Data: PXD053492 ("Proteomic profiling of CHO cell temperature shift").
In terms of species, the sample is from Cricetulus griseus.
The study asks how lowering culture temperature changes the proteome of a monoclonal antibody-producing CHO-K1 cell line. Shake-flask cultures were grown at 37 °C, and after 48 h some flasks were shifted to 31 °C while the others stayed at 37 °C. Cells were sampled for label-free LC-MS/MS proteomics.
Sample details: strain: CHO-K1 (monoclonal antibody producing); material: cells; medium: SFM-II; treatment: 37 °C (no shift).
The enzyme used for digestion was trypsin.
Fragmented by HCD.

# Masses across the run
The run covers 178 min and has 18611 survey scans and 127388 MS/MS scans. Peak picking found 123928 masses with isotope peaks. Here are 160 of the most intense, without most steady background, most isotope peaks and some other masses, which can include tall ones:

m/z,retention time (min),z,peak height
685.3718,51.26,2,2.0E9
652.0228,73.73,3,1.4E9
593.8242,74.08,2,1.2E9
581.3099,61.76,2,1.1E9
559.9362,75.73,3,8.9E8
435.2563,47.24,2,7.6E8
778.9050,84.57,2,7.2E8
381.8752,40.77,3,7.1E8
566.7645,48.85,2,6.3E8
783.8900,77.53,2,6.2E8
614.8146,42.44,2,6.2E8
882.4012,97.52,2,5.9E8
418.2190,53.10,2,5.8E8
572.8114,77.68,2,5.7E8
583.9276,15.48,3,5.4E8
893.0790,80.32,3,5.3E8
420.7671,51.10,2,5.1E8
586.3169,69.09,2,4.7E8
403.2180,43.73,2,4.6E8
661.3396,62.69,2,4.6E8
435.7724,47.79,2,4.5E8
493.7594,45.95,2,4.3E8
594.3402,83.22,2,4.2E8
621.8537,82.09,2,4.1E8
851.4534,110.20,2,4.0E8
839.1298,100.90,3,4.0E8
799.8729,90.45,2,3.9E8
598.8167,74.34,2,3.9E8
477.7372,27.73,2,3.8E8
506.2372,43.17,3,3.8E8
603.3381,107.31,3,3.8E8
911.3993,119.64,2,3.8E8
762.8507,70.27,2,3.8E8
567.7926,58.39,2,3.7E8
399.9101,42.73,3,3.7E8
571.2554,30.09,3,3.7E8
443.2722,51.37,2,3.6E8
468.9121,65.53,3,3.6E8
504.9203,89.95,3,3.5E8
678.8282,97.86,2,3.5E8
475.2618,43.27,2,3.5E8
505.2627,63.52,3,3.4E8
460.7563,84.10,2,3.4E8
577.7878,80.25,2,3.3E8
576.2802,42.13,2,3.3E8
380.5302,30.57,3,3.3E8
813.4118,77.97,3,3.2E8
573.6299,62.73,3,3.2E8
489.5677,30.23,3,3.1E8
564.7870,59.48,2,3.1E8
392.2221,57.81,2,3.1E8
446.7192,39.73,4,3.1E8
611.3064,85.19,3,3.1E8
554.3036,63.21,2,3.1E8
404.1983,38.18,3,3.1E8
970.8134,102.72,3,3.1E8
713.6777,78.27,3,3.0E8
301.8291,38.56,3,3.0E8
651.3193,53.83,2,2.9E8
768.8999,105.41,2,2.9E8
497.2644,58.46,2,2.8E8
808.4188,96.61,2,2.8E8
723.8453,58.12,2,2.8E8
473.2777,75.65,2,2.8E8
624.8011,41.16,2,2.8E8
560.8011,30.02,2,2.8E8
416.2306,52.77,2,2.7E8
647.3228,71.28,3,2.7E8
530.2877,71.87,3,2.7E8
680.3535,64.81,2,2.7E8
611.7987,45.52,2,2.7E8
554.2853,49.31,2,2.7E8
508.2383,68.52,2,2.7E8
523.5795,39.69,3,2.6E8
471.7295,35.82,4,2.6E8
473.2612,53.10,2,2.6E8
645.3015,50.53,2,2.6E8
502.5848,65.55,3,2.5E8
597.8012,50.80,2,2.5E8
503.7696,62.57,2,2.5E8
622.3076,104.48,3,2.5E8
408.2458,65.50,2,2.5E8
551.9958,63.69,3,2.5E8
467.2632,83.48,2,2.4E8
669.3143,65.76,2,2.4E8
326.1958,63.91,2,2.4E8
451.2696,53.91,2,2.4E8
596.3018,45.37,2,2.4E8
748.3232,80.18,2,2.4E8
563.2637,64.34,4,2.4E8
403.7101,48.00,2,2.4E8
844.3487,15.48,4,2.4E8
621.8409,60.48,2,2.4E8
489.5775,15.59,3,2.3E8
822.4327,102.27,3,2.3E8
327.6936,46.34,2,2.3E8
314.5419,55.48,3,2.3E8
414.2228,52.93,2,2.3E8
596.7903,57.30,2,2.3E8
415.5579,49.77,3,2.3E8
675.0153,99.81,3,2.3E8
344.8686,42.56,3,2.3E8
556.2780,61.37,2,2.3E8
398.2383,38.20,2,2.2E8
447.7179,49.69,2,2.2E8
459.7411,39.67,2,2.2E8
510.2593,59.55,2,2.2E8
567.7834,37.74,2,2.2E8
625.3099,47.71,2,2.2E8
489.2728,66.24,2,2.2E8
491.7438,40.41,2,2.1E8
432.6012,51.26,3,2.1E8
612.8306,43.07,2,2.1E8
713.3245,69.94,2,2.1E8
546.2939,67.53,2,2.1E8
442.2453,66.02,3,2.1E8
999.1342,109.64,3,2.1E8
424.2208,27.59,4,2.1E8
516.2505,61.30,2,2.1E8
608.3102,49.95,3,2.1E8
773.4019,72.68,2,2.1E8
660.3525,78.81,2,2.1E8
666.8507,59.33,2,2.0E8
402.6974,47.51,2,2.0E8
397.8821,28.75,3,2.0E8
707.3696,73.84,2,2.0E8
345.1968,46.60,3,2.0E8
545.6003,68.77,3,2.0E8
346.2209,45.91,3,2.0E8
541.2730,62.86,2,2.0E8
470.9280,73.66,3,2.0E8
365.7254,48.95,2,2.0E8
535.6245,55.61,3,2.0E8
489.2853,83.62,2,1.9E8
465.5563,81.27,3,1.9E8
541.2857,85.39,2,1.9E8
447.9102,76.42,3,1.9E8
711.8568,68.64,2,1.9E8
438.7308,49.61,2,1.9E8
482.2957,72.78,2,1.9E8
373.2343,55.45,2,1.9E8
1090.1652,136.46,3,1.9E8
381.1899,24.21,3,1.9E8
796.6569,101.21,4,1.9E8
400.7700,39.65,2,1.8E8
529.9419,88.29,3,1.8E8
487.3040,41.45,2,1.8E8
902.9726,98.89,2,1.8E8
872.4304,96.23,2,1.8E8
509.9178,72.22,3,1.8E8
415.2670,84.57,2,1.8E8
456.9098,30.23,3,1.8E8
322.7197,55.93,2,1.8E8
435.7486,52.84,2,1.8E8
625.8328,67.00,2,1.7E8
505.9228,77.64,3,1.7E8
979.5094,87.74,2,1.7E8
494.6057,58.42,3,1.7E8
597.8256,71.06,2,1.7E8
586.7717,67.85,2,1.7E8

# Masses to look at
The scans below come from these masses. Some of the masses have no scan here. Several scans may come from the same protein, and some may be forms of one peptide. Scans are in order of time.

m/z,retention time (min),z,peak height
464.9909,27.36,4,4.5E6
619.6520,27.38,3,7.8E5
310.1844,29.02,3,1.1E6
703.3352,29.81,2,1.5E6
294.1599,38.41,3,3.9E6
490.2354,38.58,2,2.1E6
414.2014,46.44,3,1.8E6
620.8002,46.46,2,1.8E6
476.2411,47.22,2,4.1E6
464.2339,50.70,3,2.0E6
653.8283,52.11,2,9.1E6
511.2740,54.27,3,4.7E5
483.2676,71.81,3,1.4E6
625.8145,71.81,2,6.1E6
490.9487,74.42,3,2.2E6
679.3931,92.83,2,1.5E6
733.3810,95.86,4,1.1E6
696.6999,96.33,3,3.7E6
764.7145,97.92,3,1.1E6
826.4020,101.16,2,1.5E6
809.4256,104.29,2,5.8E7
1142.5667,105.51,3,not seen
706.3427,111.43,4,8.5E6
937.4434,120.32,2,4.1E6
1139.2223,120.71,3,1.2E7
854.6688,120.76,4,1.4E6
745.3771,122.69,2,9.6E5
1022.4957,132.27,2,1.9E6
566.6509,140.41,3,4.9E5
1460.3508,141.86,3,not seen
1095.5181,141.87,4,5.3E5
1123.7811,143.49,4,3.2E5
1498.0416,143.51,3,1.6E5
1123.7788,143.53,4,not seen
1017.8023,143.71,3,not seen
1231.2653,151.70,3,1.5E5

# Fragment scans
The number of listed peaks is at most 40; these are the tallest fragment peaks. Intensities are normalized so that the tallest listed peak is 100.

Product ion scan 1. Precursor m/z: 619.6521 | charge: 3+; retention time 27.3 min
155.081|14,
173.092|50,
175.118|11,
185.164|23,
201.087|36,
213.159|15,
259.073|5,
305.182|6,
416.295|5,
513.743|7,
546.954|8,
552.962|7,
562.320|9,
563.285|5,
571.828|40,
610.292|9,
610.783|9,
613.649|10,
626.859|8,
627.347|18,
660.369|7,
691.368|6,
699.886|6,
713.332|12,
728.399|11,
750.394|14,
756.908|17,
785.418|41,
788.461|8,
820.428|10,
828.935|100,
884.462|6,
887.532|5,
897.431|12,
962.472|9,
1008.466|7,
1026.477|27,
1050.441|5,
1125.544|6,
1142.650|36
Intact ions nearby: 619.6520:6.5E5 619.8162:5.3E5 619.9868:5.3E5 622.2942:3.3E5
Rank 1: AESGGGQQPSAVKEDLKR
Certainty: very high
Peak labels: [(828.935, "y16^2"), (173.092, "a2"), (785.418, "y15^2"), (571.828, "y10^2"), (201.087, "b2"), (1142.650, "y10"), (627.347, "y11-17^2"), (756.908, "y14^2"), (175.118, "y1"), (728.399, "y13^2"), (820.428, "y16-17^2"), (613.649, "precursor-18^3"), (626.859, "y11-18^2"), (788.461, "y6"), (552.962, "y16^3"), (660.369, "y5"), (691.368, "y12-17^2"), (699.886, "y12^2"), (416.295, "y3"), (887.532, "y7")]

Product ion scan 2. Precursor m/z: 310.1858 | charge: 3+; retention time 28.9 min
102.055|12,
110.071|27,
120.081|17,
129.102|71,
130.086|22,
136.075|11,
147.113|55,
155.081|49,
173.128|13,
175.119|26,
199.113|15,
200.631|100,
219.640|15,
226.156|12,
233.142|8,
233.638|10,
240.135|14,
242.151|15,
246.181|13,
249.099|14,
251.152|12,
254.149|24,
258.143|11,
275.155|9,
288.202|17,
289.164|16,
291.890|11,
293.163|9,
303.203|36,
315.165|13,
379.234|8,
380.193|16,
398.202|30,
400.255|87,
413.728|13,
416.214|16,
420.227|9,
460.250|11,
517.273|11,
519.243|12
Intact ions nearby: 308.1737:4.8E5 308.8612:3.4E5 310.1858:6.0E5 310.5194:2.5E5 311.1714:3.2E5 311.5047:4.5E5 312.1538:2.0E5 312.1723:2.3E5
Rank 1: EKASLPGVK
Certainty: very high
Peak labels: [(200.631, "y4^2"), (400.255, "y4"), (129.102, "y1-18"), (147.113, "y1"), (155.081, "int. PG"), (303.203, "y3"), (398.202, "b4-18"), (254.149, "int. PGV"), (130.086, "y1-17"), (416.214, "b4"), (240.135, "b2-18"), (246.181, "y2"), (102.055, "a1"), (258.143, "b2")]

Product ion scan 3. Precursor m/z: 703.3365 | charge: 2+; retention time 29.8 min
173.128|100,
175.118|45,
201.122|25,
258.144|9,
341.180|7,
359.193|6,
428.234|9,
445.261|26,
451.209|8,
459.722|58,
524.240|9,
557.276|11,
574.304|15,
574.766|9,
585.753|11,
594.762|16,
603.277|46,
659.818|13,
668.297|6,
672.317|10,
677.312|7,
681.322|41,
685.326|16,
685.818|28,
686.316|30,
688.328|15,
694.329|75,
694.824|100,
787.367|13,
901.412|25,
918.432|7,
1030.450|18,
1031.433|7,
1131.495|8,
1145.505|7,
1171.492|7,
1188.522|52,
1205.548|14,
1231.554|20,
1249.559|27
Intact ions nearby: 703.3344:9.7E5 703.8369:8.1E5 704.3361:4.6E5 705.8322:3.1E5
Rank 1: SIGTENTEENRR
Certainty: very high
Peak labels: [(694.824, "precursor-17^2"), (173.128, "a2"), (694.329, "precursor-18^2"), (459.722, "y7^2"), (1188.522, "y10-17"), (603.277, "y10^2"), (175.118, "y1"), (686.316, "y5-17"), (445.261, "y3"), (901.412, "y7-17"), (201.122, "b2"), (1231.554, "b11"), (1030.450, "y8-17"), (594.762, "y10-17^2"), (574.304, "y4"), (1205.548, "y10"), (787.367, "y6-17"), (659.818, "y11^2"), (557.276, "y4-17"), (428.234, "y3-17"), (258.144, "b3"), (574.766, "y9^2"), (524.240, "y8^2"), (451.209, "y7-17^2"), (1131.495, "y9-17"), (918.432, "y7"), (341.180, "b4-18"), (359.193, "b4")]

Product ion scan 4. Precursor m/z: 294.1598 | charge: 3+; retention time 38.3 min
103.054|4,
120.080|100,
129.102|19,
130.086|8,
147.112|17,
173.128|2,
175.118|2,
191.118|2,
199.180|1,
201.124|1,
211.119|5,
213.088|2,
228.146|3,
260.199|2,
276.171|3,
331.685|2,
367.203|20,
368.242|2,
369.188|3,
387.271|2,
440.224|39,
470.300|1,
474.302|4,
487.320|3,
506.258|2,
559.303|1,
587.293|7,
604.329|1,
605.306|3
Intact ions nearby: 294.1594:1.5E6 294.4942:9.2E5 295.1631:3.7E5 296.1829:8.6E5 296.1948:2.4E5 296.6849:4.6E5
Rank 1: FARPDFK
Certainty: very high
Peak labels: [(120.080, "immonium F"), (440.224, "int. ARPD"), (367.203, "y6^2"), (129.102, "y1-18"), (147.112, "y1"), (130.086, "y1-17"), (587.293, "b5"), (228.146, "int. AR"), (369.188, "int. RPD"), (276.171, "y2-18"), (191.118, "a2"), (331.685, "y5^2"), (506.258, "y4"), (213.088, "int. PD")]

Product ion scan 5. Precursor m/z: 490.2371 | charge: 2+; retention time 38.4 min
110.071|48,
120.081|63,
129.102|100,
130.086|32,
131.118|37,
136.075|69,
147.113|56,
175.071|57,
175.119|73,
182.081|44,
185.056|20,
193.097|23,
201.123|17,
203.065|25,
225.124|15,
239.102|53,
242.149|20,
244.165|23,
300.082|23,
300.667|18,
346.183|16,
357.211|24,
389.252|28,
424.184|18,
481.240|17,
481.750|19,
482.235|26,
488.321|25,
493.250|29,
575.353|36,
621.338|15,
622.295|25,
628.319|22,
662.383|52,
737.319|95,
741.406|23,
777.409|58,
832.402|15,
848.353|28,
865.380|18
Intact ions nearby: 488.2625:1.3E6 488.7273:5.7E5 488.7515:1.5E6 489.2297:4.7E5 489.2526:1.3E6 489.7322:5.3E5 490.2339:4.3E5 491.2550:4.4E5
Rank 1: DSDSSVLTR
Certainty: very high
Peak labels: [(175.119, "y1"), (777.409, "y7"), (175.071, "a2"), (662.383, "y6"), (575.353, "y5"), (389.252, "y3"), (203.065, "b2"), (488.321, "y4"), (300.082, "b3-18"), (185.056, "b2-18"), (481.240, "precursor-18^2")]

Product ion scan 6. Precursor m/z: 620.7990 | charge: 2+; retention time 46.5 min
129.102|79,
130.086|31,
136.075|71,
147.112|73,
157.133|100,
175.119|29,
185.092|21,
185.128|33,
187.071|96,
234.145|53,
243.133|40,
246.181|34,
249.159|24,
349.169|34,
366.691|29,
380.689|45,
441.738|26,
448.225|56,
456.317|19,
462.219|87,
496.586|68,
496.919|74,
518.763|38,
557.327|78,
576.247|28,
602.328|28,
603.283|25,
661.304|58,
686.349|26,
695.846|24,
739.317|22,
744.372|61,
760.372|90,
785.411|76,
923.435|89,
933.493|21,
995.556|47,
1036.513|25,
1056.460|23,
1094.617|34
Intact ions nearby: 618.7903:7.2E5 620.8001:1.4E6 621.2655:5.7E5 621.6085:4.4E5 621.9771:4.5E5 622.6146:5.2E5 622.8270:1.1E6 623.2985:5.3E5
Rank 1: ALSDHHVYLEG
Certainty: very high
Peak labels: [(157.133, "a2"), (187.071, "y2-18"), (760.372, "b7"), (923.435, "b8"), (462.219, "b8^2"), (136.075, "immonium Y"), (661.304, "b6"), (380.689, "b7^2"), (518.763, "b9^2"), (185.128, "b2"), (1036.513, "b9")]

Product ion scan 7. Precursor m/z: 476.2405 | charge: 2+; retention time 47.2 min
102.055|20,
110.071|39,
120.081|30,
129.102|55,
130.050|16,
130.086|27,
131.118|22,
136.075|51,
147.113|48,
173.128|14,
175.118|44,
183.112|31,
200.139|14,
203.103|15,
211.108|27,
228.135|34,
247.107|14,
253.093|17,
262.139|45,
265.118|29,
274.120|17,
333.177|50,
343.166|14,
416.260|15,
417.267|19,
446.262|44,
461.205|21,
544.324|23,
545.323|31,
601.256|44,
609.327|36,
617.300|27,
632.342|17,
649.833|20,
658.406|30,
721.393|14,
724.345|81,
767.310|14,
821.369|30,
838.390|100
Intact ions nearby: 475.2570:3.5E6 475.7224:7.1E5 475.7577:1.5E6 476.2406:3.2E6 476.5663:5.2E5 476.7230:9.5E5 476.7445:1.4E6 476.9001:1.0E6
Rank 1: LNDYLADK
Certainty: very high
Peak labels: [(838.390, "y7"), (724.345, "y6"), (129.102, "y1-18"), (136.075, "immonium Y"), (333.177, "y3"), (147.113, "y1"), (262.139, "y2"), (446.262, "y4"), (609.327, "y5"), (228.135, "b2"), (821.369, "y7-17"), (130.086, "y1-17"), (211.108, "b2-17"), (343.166, "b3"), (200.139, "a2")]

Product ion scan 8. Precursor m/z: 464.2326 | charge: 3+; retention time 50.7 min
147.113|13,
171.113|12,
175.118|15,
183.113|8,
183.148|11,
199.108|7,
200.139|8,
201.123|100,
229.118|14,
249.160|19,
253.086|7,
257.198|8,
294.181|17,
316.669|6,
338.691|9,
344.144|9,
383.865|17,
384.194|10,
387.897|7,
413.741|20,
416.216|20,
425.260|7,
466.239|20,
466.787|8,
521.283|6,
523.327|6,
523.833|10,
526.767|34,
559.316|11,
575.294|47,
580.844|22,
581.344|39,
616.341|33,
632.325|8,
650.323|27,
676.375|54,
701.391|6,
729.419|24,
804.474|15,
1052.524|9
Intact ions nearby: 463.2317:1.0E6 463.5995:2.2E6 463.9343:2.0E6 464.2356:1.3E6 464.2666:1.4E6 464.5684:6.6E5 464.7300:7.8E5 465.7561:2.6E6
Rank 1: SGPPPADLC[+57.0215]HALR
Certainty: low
Peak labels: [(575.294, "y10^2"), (526.767, "y9^2"), (416.216, "y11^3"), (383.865, "y10^3"), (175.118, "y1"), (1052.524, "y9")]

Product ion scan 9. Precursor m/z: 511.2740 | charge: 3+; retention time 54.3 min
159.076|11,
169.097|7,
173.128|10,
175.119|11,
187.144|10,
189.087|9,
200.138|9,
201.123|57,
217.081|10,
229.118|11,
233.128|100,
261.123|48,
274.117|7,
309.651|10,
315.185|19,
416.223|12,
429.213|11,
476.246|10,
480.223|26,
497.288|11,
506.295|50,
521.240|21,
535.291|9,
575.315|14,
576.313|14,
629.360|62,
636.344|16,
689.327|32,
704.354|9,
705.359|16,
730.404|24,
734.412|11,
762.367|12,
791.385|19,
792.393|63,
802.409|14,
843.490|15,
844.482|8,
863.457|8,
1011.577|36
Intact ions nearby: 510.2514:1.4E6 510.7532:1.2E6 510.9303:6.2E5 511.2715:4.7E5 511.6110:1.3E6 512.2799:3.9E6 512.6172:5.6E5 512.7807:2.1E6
Rank 1: PYPYPALTPEQKK
Certainty: high
Peak labels: [(233.128, "a2"), (629.360, "y5"), (506.295, "y9^2"), (261.123, "b2"), (1011.577, "y9"), (689.327, "b6"), (730.404, "y6"), (521.240, "b4"), (315.185, "y5^2"), (636.344, "y11^2"), (843.490, "y7"), (802.409, "b7"), (497.288, "y9-18^2"), (429.213, "int. PYPA"), (169.097, "int. PA")]
Probably co-isolated: DLSEVDSVR (2+, m/z 510.25): y1 175.119, b2 229.118, y4 476.246, y5 575.315, y6 704.354, y7 791.385

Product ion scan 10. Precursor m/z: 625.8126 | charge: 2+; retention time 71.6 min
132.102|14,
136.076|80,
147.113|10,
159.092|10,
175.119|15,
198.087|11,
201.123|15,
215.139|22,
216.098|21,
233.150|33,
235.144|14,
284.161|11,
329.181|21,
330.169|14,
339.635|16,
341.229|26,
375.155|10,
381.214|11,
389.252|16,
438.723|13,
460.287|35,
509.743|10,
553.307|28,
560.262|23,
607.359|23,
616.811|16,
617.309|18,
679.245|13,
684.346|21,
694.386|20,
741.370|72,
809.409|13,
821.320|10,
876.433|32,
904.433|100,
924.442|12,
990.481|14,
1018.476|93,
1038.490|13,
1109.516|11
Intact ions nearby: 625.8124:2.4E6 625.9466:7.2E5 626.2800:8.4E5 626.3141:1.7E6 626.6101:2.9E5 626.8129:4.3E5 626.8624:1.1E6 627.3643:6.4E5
Rank 1: ALRPDMGYNTL
Certainty: very high
Peak labels: [(904.433, "b8"), (1018.476, "b9"), (136.076, "immonium Y"), (741.370, "b7"), (233.150, "y2"), (876.433, "a8"), (553.307, "b5"), (341.229, "b3"), (560.262, "b10^2"), (215.139, "y2-18"), (684.346, "b6"), (329.181, "y3-18"), (216.098, "int. NT"), (617.309, "precursor-18^2 iso1"), (616.811, "precursor-18^2"), (990.481, "a9"), (330.169, "y3-17"), (132.102, "y1"), (198.087, "int. NT-18"), (509.743, "b9^2")]

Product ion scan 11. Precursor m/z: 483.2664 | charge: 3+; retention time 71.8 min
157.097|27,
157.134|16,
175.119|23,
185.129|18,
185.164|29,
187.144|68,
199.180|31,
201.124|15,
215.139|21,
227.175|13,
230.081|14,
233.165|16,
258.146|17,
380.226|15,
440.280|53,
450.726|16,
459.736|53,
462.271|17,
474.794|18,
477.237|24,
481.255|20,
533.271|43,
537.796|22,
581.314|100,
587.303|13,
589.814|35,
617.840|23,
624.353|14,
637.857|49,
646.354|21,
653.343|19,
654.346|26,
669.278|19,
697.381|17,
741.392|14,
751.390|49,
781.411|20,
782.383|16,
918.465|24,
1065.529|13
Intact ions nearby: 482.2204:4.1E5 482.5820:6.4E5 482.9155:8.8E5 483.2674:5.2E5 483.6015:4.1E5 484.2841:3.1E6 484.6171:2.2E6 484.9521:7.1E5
Rank 1: GVILFHETLYQK
Certainty: moderate
Other candidates: GVLIFHETLYQK (very low)
I/L variants: identical fragment masses.
Peak labels (first sequence): [(459.736, "y7^2"), (533.271, "y8^2"), (589.814, "y9^2"), (157.097, "b2"), (918.465, "y7"), (646.354, "y10^2"), (781.411, "y6"), (258.146, "y2-17"), (450.726, "y7-18^2"), (1065.529, "y8")]

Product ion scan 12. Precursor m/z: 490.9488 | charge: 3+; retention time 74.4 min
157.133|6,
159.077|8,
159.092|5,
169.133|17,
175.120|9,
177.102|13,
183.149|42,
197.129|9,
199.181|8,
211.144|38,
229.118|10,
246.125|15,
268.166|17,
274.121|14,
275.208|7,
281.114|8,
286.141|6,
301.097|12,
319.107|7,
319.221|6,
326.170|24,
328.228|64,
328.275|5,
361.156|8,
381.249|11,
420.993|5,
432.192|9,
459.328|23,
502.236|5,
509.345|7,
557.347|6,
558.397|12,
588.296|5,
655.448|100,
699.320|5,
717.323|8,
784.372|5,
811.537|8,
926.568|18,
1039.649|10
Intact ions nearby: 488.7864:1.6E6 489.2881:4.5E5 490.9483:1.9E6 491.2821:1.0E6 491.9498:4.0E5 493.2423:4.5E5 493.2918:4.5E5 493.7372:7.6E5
Rank 1: ASC[+57.0215]LLDGVPVALKK
Certainty: very high
Peak labels: [(655.448, "y6"), (328.228, "y6^2"), (459.328, "y4"), (926.568, "y9"), (169.133, "int. VP-28"), (268.166, "int. PVA"), (246.125, "int. C[+57.0215]L-28"), (274.121, "int. C[+57.0215]L"), (301.097, "b3-18"), (558.397, "y5"), (381.249, "int. PVAL"), (1039.649, "y10"), (229.118, "int. LD"), (197.129, "int. VP"), (432.192, "b4"), (717.323, "b7"), (159.077, "b2"), (361.156, "int. SC[+57.0215]L"), (811.537, "y8"), (319.107, "b3"), (509.345, "int. PVALK"), (275.208, "y2"), (286.141, "int. LDG"), (502.236, "int. C[+57.0215]LLD")]

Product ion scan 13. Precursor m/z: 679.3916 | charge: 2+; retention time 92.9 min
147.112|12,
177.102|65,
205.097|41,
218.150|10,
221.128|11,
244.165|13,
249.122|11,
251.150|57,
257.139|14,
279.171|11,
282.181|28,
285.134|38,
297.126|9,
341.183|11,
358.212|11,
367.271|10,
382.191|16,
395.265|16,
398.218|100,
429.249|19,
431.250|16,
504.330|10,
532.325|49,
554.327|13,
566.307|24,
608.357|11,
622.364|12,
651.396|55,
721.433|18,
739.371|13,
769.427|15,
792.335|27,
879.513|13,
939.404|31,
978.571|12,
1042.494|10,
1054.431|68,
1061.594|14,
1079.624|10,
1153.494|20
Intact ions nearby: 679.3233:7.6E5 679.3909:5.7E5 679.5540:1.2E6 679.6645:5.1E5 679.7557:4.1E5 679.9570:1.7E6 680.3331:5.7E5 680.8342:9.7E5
Rank 1: RTVPPAVTGVTFL
Certainty: moderate
Peak labels: [(721.433, "b7"), (431.250, "b9-18^2"), (1061.594, "b11-18"), (879.513, "b9"), (978.571, "b10"), (622.364, "b6"), (279.171, "y2"), (1079.624, "b11")]

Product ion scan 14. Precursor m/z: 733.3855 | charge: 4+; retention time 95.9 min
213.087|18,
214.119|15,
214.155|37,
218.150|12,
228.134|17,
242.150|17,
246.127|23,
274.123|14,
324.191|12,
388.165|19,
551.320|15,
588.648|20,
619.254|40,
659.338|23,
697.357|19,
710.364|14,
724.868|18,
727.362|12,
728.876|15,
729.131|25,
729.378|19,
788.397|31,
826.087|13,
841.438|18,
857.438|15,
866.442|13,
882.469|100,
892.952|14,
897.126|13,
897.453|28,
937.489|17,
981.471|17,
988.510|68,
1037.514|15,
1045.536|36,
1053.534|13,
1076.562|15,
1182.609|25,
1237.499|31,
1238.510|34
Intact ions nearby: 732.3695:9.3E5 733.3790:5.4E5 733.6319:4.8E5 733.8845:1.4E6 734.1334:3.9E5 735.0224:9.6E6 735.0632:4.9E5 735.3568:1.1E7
Rank 1: QLVNIC[+57.0215]INPDPEKRPDIAYVYDVAK
Certainty: high
Peak labels: [(882.469, "y15^2"), (988.510, "y17^2"), (214.155, "a2"), (1045.536, "y18^2"), (788.397, "y20^3"), (897.453, "y23^3 iso1"), (729.131, "precursor-17^4"), (659.338, "y17^3"), (246.127, "int. IC[+57.0215]-28"), (588.648, "y15^3"), (697.357, "y18^3"), (388.165, "int. NIC[+57.0215]"), (729.378, "precursor-17^4 iso1"), (213.087, "int. PD"), (228.134, "int. NI"), (242.150, "b2"), (937.489, "b8-18"), (551.320, "b5-17"), (728.876, "precursor-18^4"), (214.119, "int. VN"), (857.438, "y7"), (710.364, "b6-18"), (274.123, "int. IC[+57.0215]"), (897.126, "y23^3"), (826.087, "y21^3"), (218.150, "y2"), (324.191, "b3-17")]

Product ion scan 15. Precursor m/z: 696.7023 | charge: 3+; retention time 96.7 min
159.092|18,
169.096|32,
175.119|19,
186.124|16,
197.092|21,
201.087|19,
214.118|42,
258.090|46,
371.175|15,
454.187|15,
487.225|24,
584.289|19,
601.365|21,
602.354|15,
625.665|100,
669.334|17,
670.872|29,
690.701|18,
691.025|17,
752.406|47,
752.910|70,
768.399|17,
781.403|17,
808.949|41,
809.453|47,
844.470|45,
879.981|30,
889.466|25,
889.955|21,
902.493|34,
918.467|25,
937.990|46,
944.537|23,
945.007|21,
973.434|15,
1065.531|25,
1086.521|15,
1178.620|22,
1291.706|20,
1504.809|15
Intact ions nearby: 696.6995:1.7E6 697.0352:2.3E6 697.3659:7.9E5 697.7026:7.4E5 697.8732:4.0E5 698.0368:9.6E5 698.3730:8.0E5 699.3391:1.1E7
Rank 1: VNPC[+57.0215]IGGVILFHETLYQK
Certainty: very high
Peak labels: [(625.665, "y16^3"), (752.910, "y13^2"), (809.453, "y14^2"), (937.990, "y16^2"), (214.118, "b2"), (889.466, "y15^2"), (918.467, "y7"), (1065.531, "y8"), (1178.620, "y9"), (197.092, "b2-17"), (1291.706, "y10"), (584.289, "b5"), (690.701, "precursor-18^3"), (781.403, "y6"), (691.025, "precursor-17^3"), (186.124, "a2"), (371.175, "int. PC[+57.0215]I"), (1504.809, "y13")]

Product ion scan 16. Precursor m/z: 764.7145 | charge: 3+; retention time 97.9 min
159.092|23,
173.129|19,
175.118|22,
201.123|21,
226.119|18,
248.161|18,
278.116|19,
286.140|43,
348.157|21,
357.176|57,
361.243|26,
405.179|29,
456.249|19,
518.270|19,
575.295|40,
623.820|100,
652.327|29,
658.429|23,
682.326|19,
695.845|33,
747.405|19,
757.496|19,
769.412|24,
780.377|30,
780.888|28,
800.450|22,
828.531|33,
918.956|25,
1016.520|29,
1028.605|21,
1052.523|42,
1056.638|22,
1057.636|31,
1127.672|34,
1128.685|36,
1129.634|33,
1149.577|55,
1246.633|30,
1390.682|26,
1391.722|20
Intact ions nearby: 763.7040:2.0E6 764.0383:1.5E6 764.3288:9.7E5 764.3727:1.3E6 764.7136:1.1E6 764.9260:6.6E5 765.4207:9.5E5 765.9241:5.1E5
Rank 1: ADVAVFEAVSGPPPADLC[+57.0215]HALR
Certainty: very high
Peak labels: [(623.820, "y11^2"), (357.176, "b4"), (1149.577, "y10"), (286.140, "b3"), (1052.523, "y9"), (575.295, "y10^2"), (695.845, "y13^2"), (1246.633, "y11"), (652.327, "y12^2"), (780.888, "y15^2"), (1390.682, "y13"), (918.956, "y17^2"), (769.412, "y6"), (175.118, "y1"), (348.157, "int. FEA"), (456.249, "b5")]

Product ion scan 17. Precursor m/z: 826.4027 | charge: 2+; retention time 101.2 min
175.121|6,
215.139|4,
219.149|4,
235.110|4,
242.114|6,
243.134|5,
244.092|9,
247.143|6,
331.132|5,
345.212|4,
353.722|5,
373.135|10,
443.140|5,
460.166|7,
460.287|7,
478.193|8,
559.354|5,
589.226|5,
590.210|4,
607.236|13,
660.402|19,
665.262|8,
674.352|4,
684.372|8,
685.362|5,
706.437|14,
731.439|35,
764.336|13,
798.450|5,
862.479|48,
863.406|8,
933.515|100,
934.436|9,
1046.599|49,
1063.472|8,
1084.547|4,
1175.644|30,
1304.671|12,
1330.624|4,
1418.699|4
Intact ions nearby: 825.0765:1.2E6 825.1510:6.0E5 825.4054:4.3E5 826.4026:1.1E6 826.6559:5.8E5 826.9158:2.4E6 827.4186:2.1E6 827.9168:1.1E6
Rank 1: unidentified

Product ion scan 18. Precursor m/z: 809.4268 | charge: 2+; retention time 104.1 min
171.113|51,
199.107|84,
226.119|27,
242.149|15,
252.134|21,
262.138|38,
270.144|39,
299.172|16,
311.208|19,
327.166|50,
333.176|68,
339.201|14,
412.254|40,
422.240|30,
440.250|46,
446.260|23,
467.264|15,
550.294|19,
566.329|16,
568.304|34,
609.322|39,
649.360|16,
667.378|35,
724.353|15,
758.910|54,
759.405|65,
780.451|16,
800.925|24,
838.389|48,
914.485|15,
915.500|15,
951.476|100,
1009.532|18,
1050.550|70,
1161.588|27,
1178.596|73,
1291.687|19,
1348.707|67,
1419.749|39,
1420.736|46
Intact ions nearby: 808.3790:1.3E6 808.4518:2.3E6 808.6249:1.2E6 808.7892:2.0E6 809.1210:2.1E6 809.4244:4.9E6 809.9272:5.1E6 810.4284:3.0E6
Against scan 7, the neutral mass is about 666.37 Da heavier. Recurring here: that scan's y2, y3, y4, y5, y6 and y7. Moved by the same mass: scan 7's b3 to 1009.532 (b10 here).
Rank 1: TPAGLQVLNDYLADK
Certainty: very high
Peak labels: [(951.476, "y8"), (199.107, "b2"), (1178.596, "y10"), (1050.550, "y9"), (333.176, "y3"), (1348.707, "y12"), (759.405, "y14^2 iso1"), (758.910, "y14^2"), (171.113, "a2"), (327.166, "b4"), (838.389, "y7"), (440.250, "b5"), (412.254, "a5"), (609.322, "y5"), (270.144, "b3"), (1419.749, "y13"), (262.138, "y2"), (667.378, "b7"), (568.304, "b6"), (422.240, "b5-18"), (226.119, "int. PAG"), (1161.588, "y10-17"), (800.925, "precursor-17^2"), (446.260, "y4"), (252.134, "b3-18"), (1291.687, "y11"), (550.294, "b6-18"), (1009.532, "b10"), (649.360, "b7-18"), (780.451, "b8"), (299.172, "a4"), (566.329, "int. PAGLQV"), (724.353, "y6"), (467.264, "int. PAGLQ"), (242.149, "a3"), (339.201, "int. PAGL")]

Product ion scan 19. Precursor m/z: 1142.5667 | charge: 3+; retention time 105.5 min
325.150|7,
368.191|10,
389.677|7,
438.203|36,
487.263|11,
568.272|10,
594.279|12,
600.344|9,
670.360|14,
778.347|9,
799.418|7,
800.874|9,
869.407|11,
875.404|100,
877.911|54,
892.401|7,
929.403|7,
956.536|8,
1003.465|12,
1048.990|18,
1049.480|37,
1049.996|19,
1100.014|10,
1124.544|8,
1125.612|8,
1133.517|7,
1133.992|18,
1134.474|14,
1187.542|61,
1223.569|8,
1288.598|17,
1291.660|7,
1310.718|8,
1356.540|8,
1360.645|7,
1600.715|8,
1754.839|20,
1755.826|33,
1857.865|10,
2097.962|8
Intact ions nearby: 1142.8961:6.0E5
Rank 1: SVAGALAQTLAAATTPGSTPGPGSATPSQPPATC[+57.0215]SSR with an M+2 precursor
Certainty: high
Peak labels: [(875.404, "y8"), (1187.542, "y11"), (877.911, "y18^2"), (438.203, "y8^2"), (1754.839, "y18"), (1048.990, "y22^2"), (1288.598, "y12"), (594.279, "y11^2"), (1003.465, "y9"), (869.407, "y18-17^2"), (368.191, "b5-18"), (778.347, "y7"), (800.874, "y16^2"), (1600.715, "y16"), (1125.612, "b13"), (1310.718, "b15-17"), (799.418, "b9"), (389.677, "y7^2")]

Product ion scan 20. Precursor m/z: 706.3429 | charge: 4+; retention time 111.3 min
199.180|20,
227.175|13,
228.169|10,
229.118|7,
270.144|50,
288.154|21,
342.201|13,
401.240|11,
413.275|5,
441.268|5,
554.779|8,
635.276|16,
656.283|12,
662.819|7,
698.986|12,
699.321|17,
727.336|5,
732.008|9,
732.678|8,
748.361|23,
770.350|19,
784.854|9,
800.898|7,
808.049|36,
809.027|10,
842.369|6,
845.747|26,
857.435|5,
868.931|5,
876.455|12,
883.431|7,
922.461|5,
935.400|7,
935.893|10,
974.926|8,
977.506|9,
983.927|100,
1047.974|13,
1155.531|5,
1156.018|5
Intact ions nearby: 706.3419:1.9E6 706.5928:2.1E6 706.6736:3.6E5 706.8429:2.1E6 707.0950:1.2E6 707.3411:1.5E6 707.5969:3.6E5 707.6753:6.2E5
Rank 1: SSILLDVKPWDDETDMTKLEECVR
Certainty: very high
Peak labels: [(983.927, "y16^2"), (270.144, "b3-18"), (808.049, "y20^3"), (845.747, "y21^3"), (748.361, "y6"), (288.154, "b3"), (199.180, "int. IL-28"), (770.350, "y19^3"), (699.321, "y17^3 iso1"), (635.276, "y5"), (227.175, "int. IL"), (342.201, "int. LLD"), (1047.974, "y17^2"), (698.986, "y17^3"), (656.283, "y16^3"), (876.455, "y7"), (401.240, "b4"), (935.893, "y15^2 iso1"), (228.169, "int. VK"), (977.506, "y8"), (732.008, "y18^3"), (784.854, "y13^2"), (974.926, "y16-18^2"), (554.779, "y9^2"), (229.118, "int. LD"), (662.819, "y11^2"), (935.400, "y15^2"), (883.431, "b23^3"), (842.369, "y14^2"), (727.336, "y12^2"), (441.268, "int. LLDV")]

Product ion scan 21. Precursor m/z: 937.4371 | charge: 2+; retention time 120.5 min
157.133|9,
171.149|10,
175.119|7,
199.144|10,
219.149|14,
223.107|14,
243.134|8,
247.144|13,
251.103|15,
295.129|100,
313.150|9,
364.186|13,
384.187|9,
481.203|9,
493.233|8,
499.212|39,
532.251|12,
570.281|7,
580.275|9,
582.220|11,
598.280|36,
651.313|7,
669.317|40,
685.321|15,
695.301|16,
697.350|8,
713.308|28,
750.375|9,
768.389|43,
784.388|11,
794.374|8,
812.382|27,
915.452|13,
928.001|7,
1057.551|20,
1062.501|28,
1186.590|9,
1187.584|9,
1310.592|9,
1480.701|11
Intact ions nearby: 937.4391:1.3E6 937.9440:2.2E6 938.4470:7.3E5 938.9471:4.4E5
Rank 1: SYIEGYVPSQADVAVFE
Certainty: high
Peak labels: [(295.129, "y2"), (499.212, "int. PSQAD"), (598.280, "int. PSQADV"), (713.308, "b6"), (1062.501, "y10"), (812.382, "b7"), (695.301, "b6-18"), (251.103, "b2"), (685.321, "a6"), (223.107, "a2"), (219.149, "int. VF-28"), (247.144, "int. VF"), (364.186, "b3"), (1480.701, "b14"), (784.388, "a7"), (1310.592, "b12"), (750.375, "y7"), (384.187, "int. PSQA"), (313.150, "int. PSQ"), (794.374, "b7-18"), (493.233, "b4"), (243.134, "int. IE")]

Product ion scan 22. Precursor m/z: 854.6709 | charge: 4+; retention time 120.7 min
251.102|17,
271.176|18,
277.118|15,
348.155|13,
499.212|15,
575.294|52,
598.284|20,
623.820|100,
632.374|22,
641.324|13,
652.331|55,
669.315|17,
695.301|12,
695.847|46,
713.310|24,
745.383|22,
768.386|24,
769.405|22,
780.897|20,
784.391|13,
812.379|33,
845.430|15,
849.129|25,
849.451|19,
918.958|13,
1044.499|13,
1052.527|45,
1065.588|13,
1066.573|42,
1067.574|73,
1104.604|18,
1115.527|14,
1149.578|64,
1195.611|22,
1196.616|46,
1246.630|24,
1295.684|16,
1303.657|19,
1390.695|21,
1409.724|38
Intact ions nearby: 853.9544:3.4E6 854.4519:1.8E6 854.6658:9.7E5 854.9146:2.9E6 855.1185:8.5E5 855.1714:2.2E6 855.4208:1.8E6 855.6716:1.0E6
Relative to scan 16, the neutral mass is about 1123.53 Da heavier. The peaks in common include that scan's y10^2, y11, y11^2, y12^2, y13, y13^2, y15^2 and y17^2.
Rank 1: SYIEGYVPSQADVAVFEAVSGPPPADLC[+57.0215]HALR
Certainty: high
Peak labels: [(623.820, "y11^2"), (1149.578, "y10"), (652.331, "y12^2"), (575.294, "y10^2"), (695.847, "y13^2"), (1052.527, "y9"), (812.379, "b7"), (1246.630, "y11"), (713.310, "b6"), (745.383, "y14^2"), (769.405, "y6"), (1390.695, "y13"), (598.284, "int. PSQADV"), (780.897, "y15^2"), (1303.657, "y12"), (271.176, "y2-17"), (251.102, "b2"), (277.118, "int. FE"), (499.212, "int. PSQAD"), (845.430, "y16^2"), (918.958, "y17^2"), (784.391, "a7"), (348.155, "int. FEA"), (695.301, "b6-18")]

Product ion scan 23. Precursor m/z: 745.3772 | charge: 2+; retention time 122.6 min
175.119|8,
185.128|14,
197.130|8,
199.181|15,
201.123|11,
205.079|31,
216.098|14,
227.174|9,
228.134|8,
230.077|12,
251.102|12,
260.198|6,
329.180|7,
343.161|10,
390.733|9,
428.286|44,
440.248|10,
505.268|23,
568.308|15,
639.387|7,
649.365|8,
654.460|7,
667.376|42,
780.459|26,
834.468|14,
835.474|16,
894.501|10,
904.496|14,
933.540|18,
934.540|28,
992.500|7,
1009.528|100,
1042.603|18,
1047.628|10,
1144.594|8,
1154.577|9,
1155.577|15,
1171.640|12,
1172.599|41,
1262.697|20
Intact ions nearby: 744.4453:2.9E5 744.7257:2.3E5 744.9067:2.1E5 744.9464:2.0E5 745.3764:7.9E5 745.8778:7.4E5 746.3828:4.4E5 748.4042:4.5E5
Against scan 18, the neutral mass is about 128.10 Da lighter. Shared peaks include scan 18's b5, b6, b7, b8 and b10. Moved by the same mass: scan 18's y3 to 205.079 (y2 here).
Rank 1: TPAGLQVLNDYLAD
Certainty: very high
Peak labels: [(1009.528, "b10"), (667.376, "b7"), (1172.599, "b11"), (205.079, "y2"), (780.459, "b8"), (568.308, "b6"), (1155.577, "b11-17"), (185.128, "int. LA"), (230.077, "int. ND"), (894.501, "b9"), (343.161, "int. LND"), (440.248, "b5"), (1154.577, "b11-18"), (1144.594, "a11"), (228.134, "int. QV"), (649.365, "b7-18"), (992.500, "b10-17")]

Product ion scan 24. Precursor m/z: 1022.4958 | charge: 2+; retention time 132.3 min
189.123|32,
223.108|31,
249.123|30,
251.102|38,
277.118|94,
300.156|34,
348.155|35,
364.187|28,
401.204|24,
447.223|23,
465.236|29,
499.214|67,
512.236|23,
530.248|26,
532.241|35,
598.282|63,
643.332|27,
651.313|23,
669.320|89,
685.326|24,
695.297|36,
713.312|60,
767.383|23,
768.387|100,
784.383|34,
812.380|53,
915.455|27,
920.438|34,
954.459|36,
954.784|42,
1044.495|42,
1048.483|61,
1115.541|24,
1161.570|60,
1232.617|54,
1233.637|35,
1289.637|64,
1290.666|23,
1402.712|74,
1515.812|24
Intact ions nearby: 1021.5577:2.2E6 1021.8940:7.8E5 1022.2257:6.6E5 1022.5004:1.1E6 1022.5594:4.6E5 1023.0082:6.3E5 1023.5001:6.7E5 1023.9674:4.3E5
Compared with scan 21, the neutral mass is about 170.12 Da heavier. Recurring here: that scan's b2, b3, b6 and b7. Shifted by that mass: scan 21's y2 to 465.236 (y4 here), y10 to 1232.617 (y12 here).
Rank 1: SYIEGYVPSQADVAVFEAV
Certainty: high
Peak labels: [(499.214, "int. PSQAD"), (598.282, "int. PSQADV"), (713.312, "b6"), (1232.617, "y12"), (812.380, "b7"), (251.102, "b2"), (695.297, "b6-18"), (348.155, "int. FEA"), (532.241, "b5-18"), (300.156, "y3-18"), (784.383, "a7"), (189.123, "y2"), (223.108, "a2"), (465.236, "y4"), (364.187, "b3"), (447.223, "y4-18")]

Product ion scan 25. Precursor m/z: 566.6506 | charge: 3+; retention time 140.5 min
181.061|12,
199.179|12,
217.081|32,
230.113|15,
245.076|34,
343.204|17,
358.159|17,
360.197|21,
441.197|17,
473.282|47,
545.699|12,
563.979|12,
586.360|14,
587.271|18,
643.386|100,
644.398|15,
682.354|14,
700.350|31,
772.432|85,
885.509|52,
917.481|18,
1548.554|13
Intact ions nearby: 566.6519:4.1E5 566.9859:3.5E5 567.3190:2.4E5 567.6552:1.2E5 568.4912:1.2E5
Rank 1: DELTQLILEGLINAR
Certainty: very high
Peak labels: [(643.386, "y6"), (772.432, "y7"), (885.509, "y8"), (473.282, "y4"), (245.076, "b2"), (217.081, "a2"), (700.350, "b6"), (360.197, "y3"), (587.271, "b5"), (358.159, "b3"), (441.197, "b4-18"), (230.113, "int. TQ"), (586.360, "y5")]

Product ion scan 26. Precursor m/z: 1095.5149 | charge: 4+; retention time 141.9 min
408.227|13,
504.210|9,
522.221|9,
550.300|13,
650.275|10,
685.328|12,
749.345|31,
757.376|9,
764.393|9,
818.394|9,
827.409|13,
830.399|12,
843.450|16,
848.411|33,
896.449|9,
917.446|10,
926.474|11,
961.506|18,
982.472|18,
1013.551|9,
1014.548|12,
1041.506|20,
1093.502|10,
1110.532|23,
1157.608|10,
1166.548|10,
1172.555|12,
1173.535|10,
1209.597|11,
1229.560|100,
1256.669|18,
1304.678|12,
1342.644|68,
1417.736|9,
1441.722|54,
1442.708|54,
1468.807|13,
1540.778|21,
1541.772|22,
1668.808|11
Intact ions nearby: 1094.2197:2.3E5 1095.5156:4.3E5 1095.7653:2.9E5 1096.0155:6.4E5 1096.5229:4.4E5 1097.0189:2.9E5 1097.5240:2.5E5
Rank 1: LQIQC[+57.0215]VVEDDKVGTDMLEEQITAFEDYVQSMDVAAFNK
Certainty: low
Peak labels: [(1110.532, "y10"), (982.472, "y9"), (408.227, "y3"), (550.300, "y5"), (1209.597, "y11"), (1093.502, "y10-17"), (764.393, "y7")]

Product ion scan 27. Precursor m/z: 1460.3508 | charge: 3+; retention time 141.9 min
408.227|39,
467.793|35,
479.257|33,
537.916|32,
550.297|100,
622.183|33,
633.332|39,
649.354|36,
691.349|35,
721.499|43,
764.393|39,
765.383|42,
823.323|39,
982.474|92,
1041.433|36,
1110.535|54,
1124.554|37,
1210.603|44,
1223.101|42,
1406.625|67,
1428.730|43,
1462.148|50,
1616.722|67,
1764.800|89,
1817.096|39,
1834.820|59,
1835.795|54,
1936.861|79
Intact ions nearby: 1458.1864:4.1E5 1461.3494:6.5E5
Rank 1: LQIQC[+57.0215]VVEDDKVGTDMLEEQITAFEDYVQSMDVAAFNK
Certainty: low
Peak labels: [(550.297, "y5"), (982.474, "y9"), (1616.722, "y14"), (1834.820, "y16"), (1110.535, "y10"), (408.227, "y3"), (764.393, "y7"), (649.354, "y6"), (479.257, "y4")]

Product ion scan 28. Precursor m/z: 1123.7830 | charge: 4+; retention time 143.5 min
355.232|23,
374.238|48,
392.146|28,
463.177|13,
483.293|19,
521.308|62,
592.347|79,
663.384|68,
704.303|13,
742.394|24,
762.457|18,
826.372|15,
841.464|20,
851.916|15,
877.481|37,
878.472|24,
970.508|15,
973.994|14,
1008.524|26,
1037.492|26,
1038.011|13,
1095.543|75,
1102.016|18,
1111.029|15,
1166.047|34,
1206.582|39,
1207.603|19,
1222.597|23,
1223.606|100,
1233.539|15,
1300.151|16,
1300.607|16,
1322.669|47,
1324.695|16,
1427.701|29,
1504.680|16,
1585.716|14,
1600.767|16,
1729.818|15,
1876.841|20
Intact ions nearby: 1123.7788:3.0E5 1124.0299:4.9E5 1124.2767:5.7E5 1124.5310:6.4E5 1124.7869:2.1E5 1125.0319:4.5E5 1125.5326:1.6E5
Rank 1: LQIQC[+57.0215]VVEDDKVGTDMLEEQITAFEDYVQSMDVAAFNKI
Certainty: very high
Peak labels: [(1223.606, "y11"), (592.347, "y5"), (1095.543, "y10"), (663.384, "y6"), (521.308, "y4"), (374.238, "y3"), (1322.669, "y12"), (1206.582, "y11-17"), (877.481, "y8"), (1166.047, "b20^2"), (1427.701, "b12"), (392.146, "int. FED"), (1008.524, "y9"), (1037.492, "b18^2"), (742.394, "b6"), (1222.597, "b21^2"), (355.232, "b3"), (841.464, "b7"), (483.293, "b4"), (762.457, "y7"), (1102.016, "b19^2"), (1600.767, "y14"), (1504.680, "y26^2"), (970.508, "b8"), (1729.818, "y15"), (1585.716, "b27^2")]

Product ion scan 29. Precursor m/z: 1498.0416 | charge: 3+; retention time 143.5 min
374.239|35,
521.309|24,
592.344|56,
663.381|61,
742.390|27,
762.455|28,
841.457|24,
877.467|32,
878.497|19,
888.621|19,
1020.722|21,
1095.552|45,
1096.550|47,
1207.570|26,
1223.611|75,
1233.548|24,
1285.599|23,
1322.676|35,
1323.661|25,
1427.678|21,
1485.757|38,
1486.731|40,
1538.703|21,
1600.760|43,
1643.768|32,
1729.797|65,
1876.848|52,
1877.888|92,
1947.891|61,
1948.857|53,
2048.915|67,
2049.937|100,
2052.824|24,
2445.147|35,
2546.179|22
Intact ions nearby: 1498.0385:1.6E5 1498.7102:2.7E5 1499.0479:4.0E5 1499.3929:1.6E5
The same neutral mass as scan 28, at another charge and at about the same time. Shared peaks include scan 28's y6, y7, y8, y10, y11, y12, y14 and y15.
Rank 1: LQIQC[+57.0215]VVEDDKVGTDMLEEQITAFEDYVQSMDVAAFNKI
Certainty: high
Peak labels: [(1223.611, "y11"), (1729.797, "y15"), (663.381, "y6"), (1947.891, "y17"), (592.344, "y5"), (1876.848, "y16"), (1096.550, "y10 iso1"), (1095.552, "y10"), (1600.760, "y14"), (1485.757, "y13"), (374.239, "y3"), (1322.676, "y12"), (877.467, "y8"), (762.455, "y7"), (742.390, "b6"), (521.309, "y4"), (841.457, "b7")]

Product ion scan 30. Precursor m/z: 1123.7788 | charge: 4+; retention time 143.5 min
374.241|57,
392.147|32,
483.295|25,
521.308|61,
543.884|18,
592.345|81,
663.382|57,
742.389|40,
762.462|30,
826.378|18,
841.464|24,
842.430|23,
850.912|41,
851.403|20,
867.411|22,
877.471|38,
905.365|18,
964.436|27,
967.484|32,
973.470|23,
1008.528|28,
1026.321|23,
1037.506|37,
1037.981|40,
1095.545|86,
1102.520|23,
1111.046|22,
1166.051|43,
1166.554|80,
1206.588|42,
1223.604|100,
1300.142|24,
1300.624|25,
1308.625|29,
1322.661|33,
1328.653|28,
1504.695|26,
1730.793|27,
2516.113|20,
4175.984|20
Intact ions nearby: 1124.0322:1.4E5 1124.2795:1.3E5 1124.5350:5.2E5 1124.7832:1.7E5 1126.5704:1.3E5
Same precursor as scan 28 and at about the same time. Shared peaks include that scan's y6, y7, y8, y9, y10, y11, y12 and y26^2.
Rank 1: LQIQC[+57.0215]VVEDDKVGTDMLEEQITAFEDYVQSMDVAAFNKI
Certainty: very high
Peak labels: [(1223.604, "y11"), (1095.545, "y10"), (592.345, "y5"), (1166.554, "b20^2 iso1"), (521.308, "y4"), (663.382, "y6"), (374.241, "y3"), (1166.051, "b20^2"), (1206.588, "y11-17"), (850.912, "b15^2"), (742.389, "b6"), (877.471, "y8"), (1037.506, "b18^2"), (1322.661, "y12"), (392.147, "int. FED"), (762.462, "y7"), (1308.625, "b23^2"), (1328.653, "b11"), (1008.528, "y9"), (1504.695, "y26^2"), (483.295, "b4"), (841.464, "b7"), (1300.142, "b23-17^2")]

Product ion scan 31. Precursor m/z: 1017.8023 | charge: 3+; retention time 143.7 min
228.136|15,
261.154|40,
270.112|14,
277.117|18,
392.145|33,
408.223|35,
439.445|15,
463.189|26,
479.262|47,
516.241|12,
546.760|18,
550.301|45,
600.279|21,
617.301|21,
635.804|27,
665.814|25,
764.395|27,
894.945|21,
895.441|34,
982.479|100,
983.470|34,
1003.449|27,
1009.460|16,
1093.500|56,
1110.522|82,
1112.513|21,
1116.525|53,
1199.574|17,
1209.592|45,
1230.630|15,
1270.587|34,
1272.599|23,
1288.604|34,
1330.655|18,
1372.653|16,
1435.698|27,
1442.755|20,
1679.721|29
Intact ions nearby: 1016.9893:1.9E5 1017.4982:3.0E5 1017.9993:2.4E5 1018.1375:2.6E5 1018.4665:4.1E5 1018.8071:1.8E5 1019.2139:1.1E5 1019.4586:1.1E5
Rank 1: VGTDMLEEQITAFEDYVQSMDVAAFNK
Certainty: very high
Peak labels: [(982.479, "y9"), (1110.522, "y10"), (1093.500, "y10-17"), (1116.525, "b10"), (479.262, "y4"), (550.301, "y5"), (1209.592, "y11"), (261.154, "y2"), (408.223, "y3"), (1270.587, "b12-18"), (895.441, "y8"), (1288.604, "b12"), (392.145, "int. FED"), (1679.721, "b15"), (1435.698, "b13"), (764.395, "y7"), (1003.449, "b9"), (617.301, "b6"), (546.760, "y10-18^2"), (277.117, "int. FE"), (1199.574, "b11-18"), (1372.653, "y12"), (228.136, "int. VQ")]

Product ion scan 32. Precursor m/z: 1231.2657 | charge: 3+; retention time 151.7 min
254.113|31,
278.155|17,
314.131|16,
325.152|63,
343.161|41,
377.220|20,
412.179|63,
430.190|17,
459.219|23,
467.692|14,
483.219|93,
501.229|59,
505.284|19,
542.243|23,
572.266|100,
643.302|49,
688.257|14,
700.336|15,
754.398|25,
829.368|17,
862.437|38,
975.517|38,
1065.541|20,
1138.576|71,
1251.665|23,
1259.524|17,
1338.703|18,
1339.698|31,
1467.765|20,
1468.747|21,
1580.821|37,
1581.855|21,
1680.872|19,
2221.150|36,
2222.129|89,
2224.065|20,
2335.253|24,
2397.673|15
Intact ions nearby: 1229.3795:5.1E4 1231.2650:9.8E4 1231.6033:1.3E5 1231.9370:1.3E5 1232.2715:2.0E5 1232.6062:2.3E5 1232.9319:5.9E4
Rank 1: [+42.0106]-AASASAAAGEEDWVLPSEVEVLESIYLDELQVMK
Certainty: very high
Peak labels: [(572.266, "b7"), (483.219, "b6-18"), (1138.576, "y9"), (412.179, "b5-18"), (325.152, "b4-18"), (501.229, "b6"), (643.302, "b8"), (343.161, "b4"), (862.437, "y7"), (975.517, "y8"), (1580.821, "y13"), (2221.150, "y19"), (254.113, "b3-18"), (542.243, "int. PSEVE"), (1251.665, "y10"), (377.220, "y3"), (1467.765, "y12"), (505.284, "y4"), (1338.703, "y11"), (278.155, "y2"), (430.190, "b5"), (1259.524, "b13"), (829.368, "b10"), (700.336, "b9")]

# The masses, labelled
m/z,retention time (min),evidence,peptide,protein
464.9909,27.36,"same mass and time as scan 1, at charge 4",AESGGGQQPSAVKEDLKR,Chchd6
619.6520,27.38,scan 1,AESGGGQQPSAVKEDLKR,Chchd6
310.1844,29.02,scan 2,EKASLPGVK,Eef1b2
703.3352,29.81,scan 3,SIGTENTEENRR,Aldoa
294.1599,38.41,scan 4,FARPDFK,Arl6ip5
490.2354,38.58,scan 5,DSDSSVLTR,Tsc22d2
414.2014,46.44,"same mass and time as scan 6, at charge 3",ALSDHHVYLEG,Aldoa
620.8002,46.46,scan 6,ALSDHHVYLEG,Aldoa
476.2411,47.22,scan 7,LNDYLADK,Eef1b2
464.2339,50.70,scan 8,SGPPPADLC[+57.0215]HALR (uncertain),"Eef1b2, if the peptide is right"
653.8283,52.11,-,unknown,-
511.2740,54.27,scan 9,PYPYPALTPEQKK,Aldoa
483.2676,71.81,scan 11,GVILFHETLYQK (I or L uncertain),Aldoa
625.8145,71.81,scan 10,ALRPDMGYNTL,Nek7
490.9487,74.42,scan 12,ASC[+57.0215]LLDGVPVALKK,Nek7
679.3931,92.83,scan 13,RTVPPAVTGVTFL (uncertain),"Aldoa, if the peptide is right"
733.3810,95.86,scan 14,QLVNIC[+57.0215]INPDPEKRPDIAYVYDVAK,Nek7
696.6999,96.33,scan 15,VNPC[+57.0215]IGGVILFHETLYQK,Aldoa
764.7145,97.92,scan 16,ADVAVFEAVSGPPPADLC[+57.0215]HALR,Eef1b2
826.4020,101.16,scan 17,unknown,-
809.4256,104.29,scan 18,TPAGLQVLNDYLADK,Eef1b2
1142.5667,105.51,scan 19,SVAGALAQTLAAATTPGSTPGPGSATPSQPPATC[+57.0215]SSR with an M+2 precursor,Tsc22d2
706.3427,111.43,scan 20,SSILLDVKPWDDETDMTKLEECVR,Eef1b2
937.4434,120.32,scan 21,SYIEGYVPSQADVAVFE,Eef1b2
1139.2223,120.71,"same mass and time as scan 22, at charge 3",SYIEGYVPSQADVAVFEAVSGPPPADLC[+57.0215]HALR,Eef1b2
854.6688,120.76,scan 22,SYIEGYVPSQADVAVFEAVSGPPPADLC[+57.0215]HALR,Eef1b2
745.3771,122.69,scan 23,TPAGLQVLNDYLAD,Eef1b2
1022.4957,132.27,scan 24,SYIEGYVPSQADVAVFEAV,Eef1b2
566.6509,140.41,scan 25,DELTQLILEGLINAR,Gps1
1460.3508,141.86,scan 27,LQIQC[+57.0215]VVEDDKVGTDMLEEQITAFEDYVQSMDVAAFNK (uncertain),"Eef1b2, if the peptide is right"
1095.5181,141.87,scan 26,LQIQC[+57.0215]VVEDDKVGTDMLEEQITAFEDYVQSMDVAAFNK (uncertain),"Eef1b2, if the peptide is right"
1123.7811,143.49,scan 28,LQIQC[+57.0215]VVEDDKVGTDMLEEQITAFEDYVQSMDVAAFNKI,Eef1b2
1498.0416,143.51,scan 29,LQIQC[+57.0215]VVEDDKVGTDMLEEQITAFEDYVQSMDVAAFNKI,Eef1b2
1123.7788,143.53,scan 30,LQIQC[+57.0215]VVEDDKVGTDMLEEQITAFEDYVQSMDVAAFNKI,Eef1b2
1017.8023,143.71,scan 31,VGTDMLEEQITAFEDYVQSMDVAAFNK,Eef1b2
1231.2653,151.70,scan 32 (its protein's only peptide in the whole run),[+42.0106]-AASASAAAGEEDWVLPSEVEVLESIYLDELQVMK,Rnf25 (rests on one peptide)

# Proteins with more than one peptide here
- Scans 2, 7, 16, 18, 20, 21, 22, 23, 24, 28, 29, 30 and 31: 11 peptides of Elongation factor 1-beta (Eef1b2, A0A3L7IBK4). These scans cover residues 8-54, 65-73, 140-163 and 187-225 of its 225 residues. Scans 8, 26 and 27 may belong here too.
- Scans 3, 6, 9, 11 and 15: 5 peptides of Fructose-bisphosphate aldolase (Aldoa, A0A061IB69). These scans cover residues 56-68, 100-111, 124-141 and 270-280 of its 418 residues. Scan 13 may belong here too.
- Scans 5 and 19: 2 peptides of TSC22 domain family protein 2 isoform X2 (Tsc22d2, A0A8C2MD09). These scans cover residues 112-148 and 176-184 of its 765 residues.
- Scans 10, 12 and 14: 3 peptides of NEK6-subfamily protein kinase (Nek7, A0A9J7G443). These scans cover residues 21-31, 51-64 and 287-311 of its 320 residues.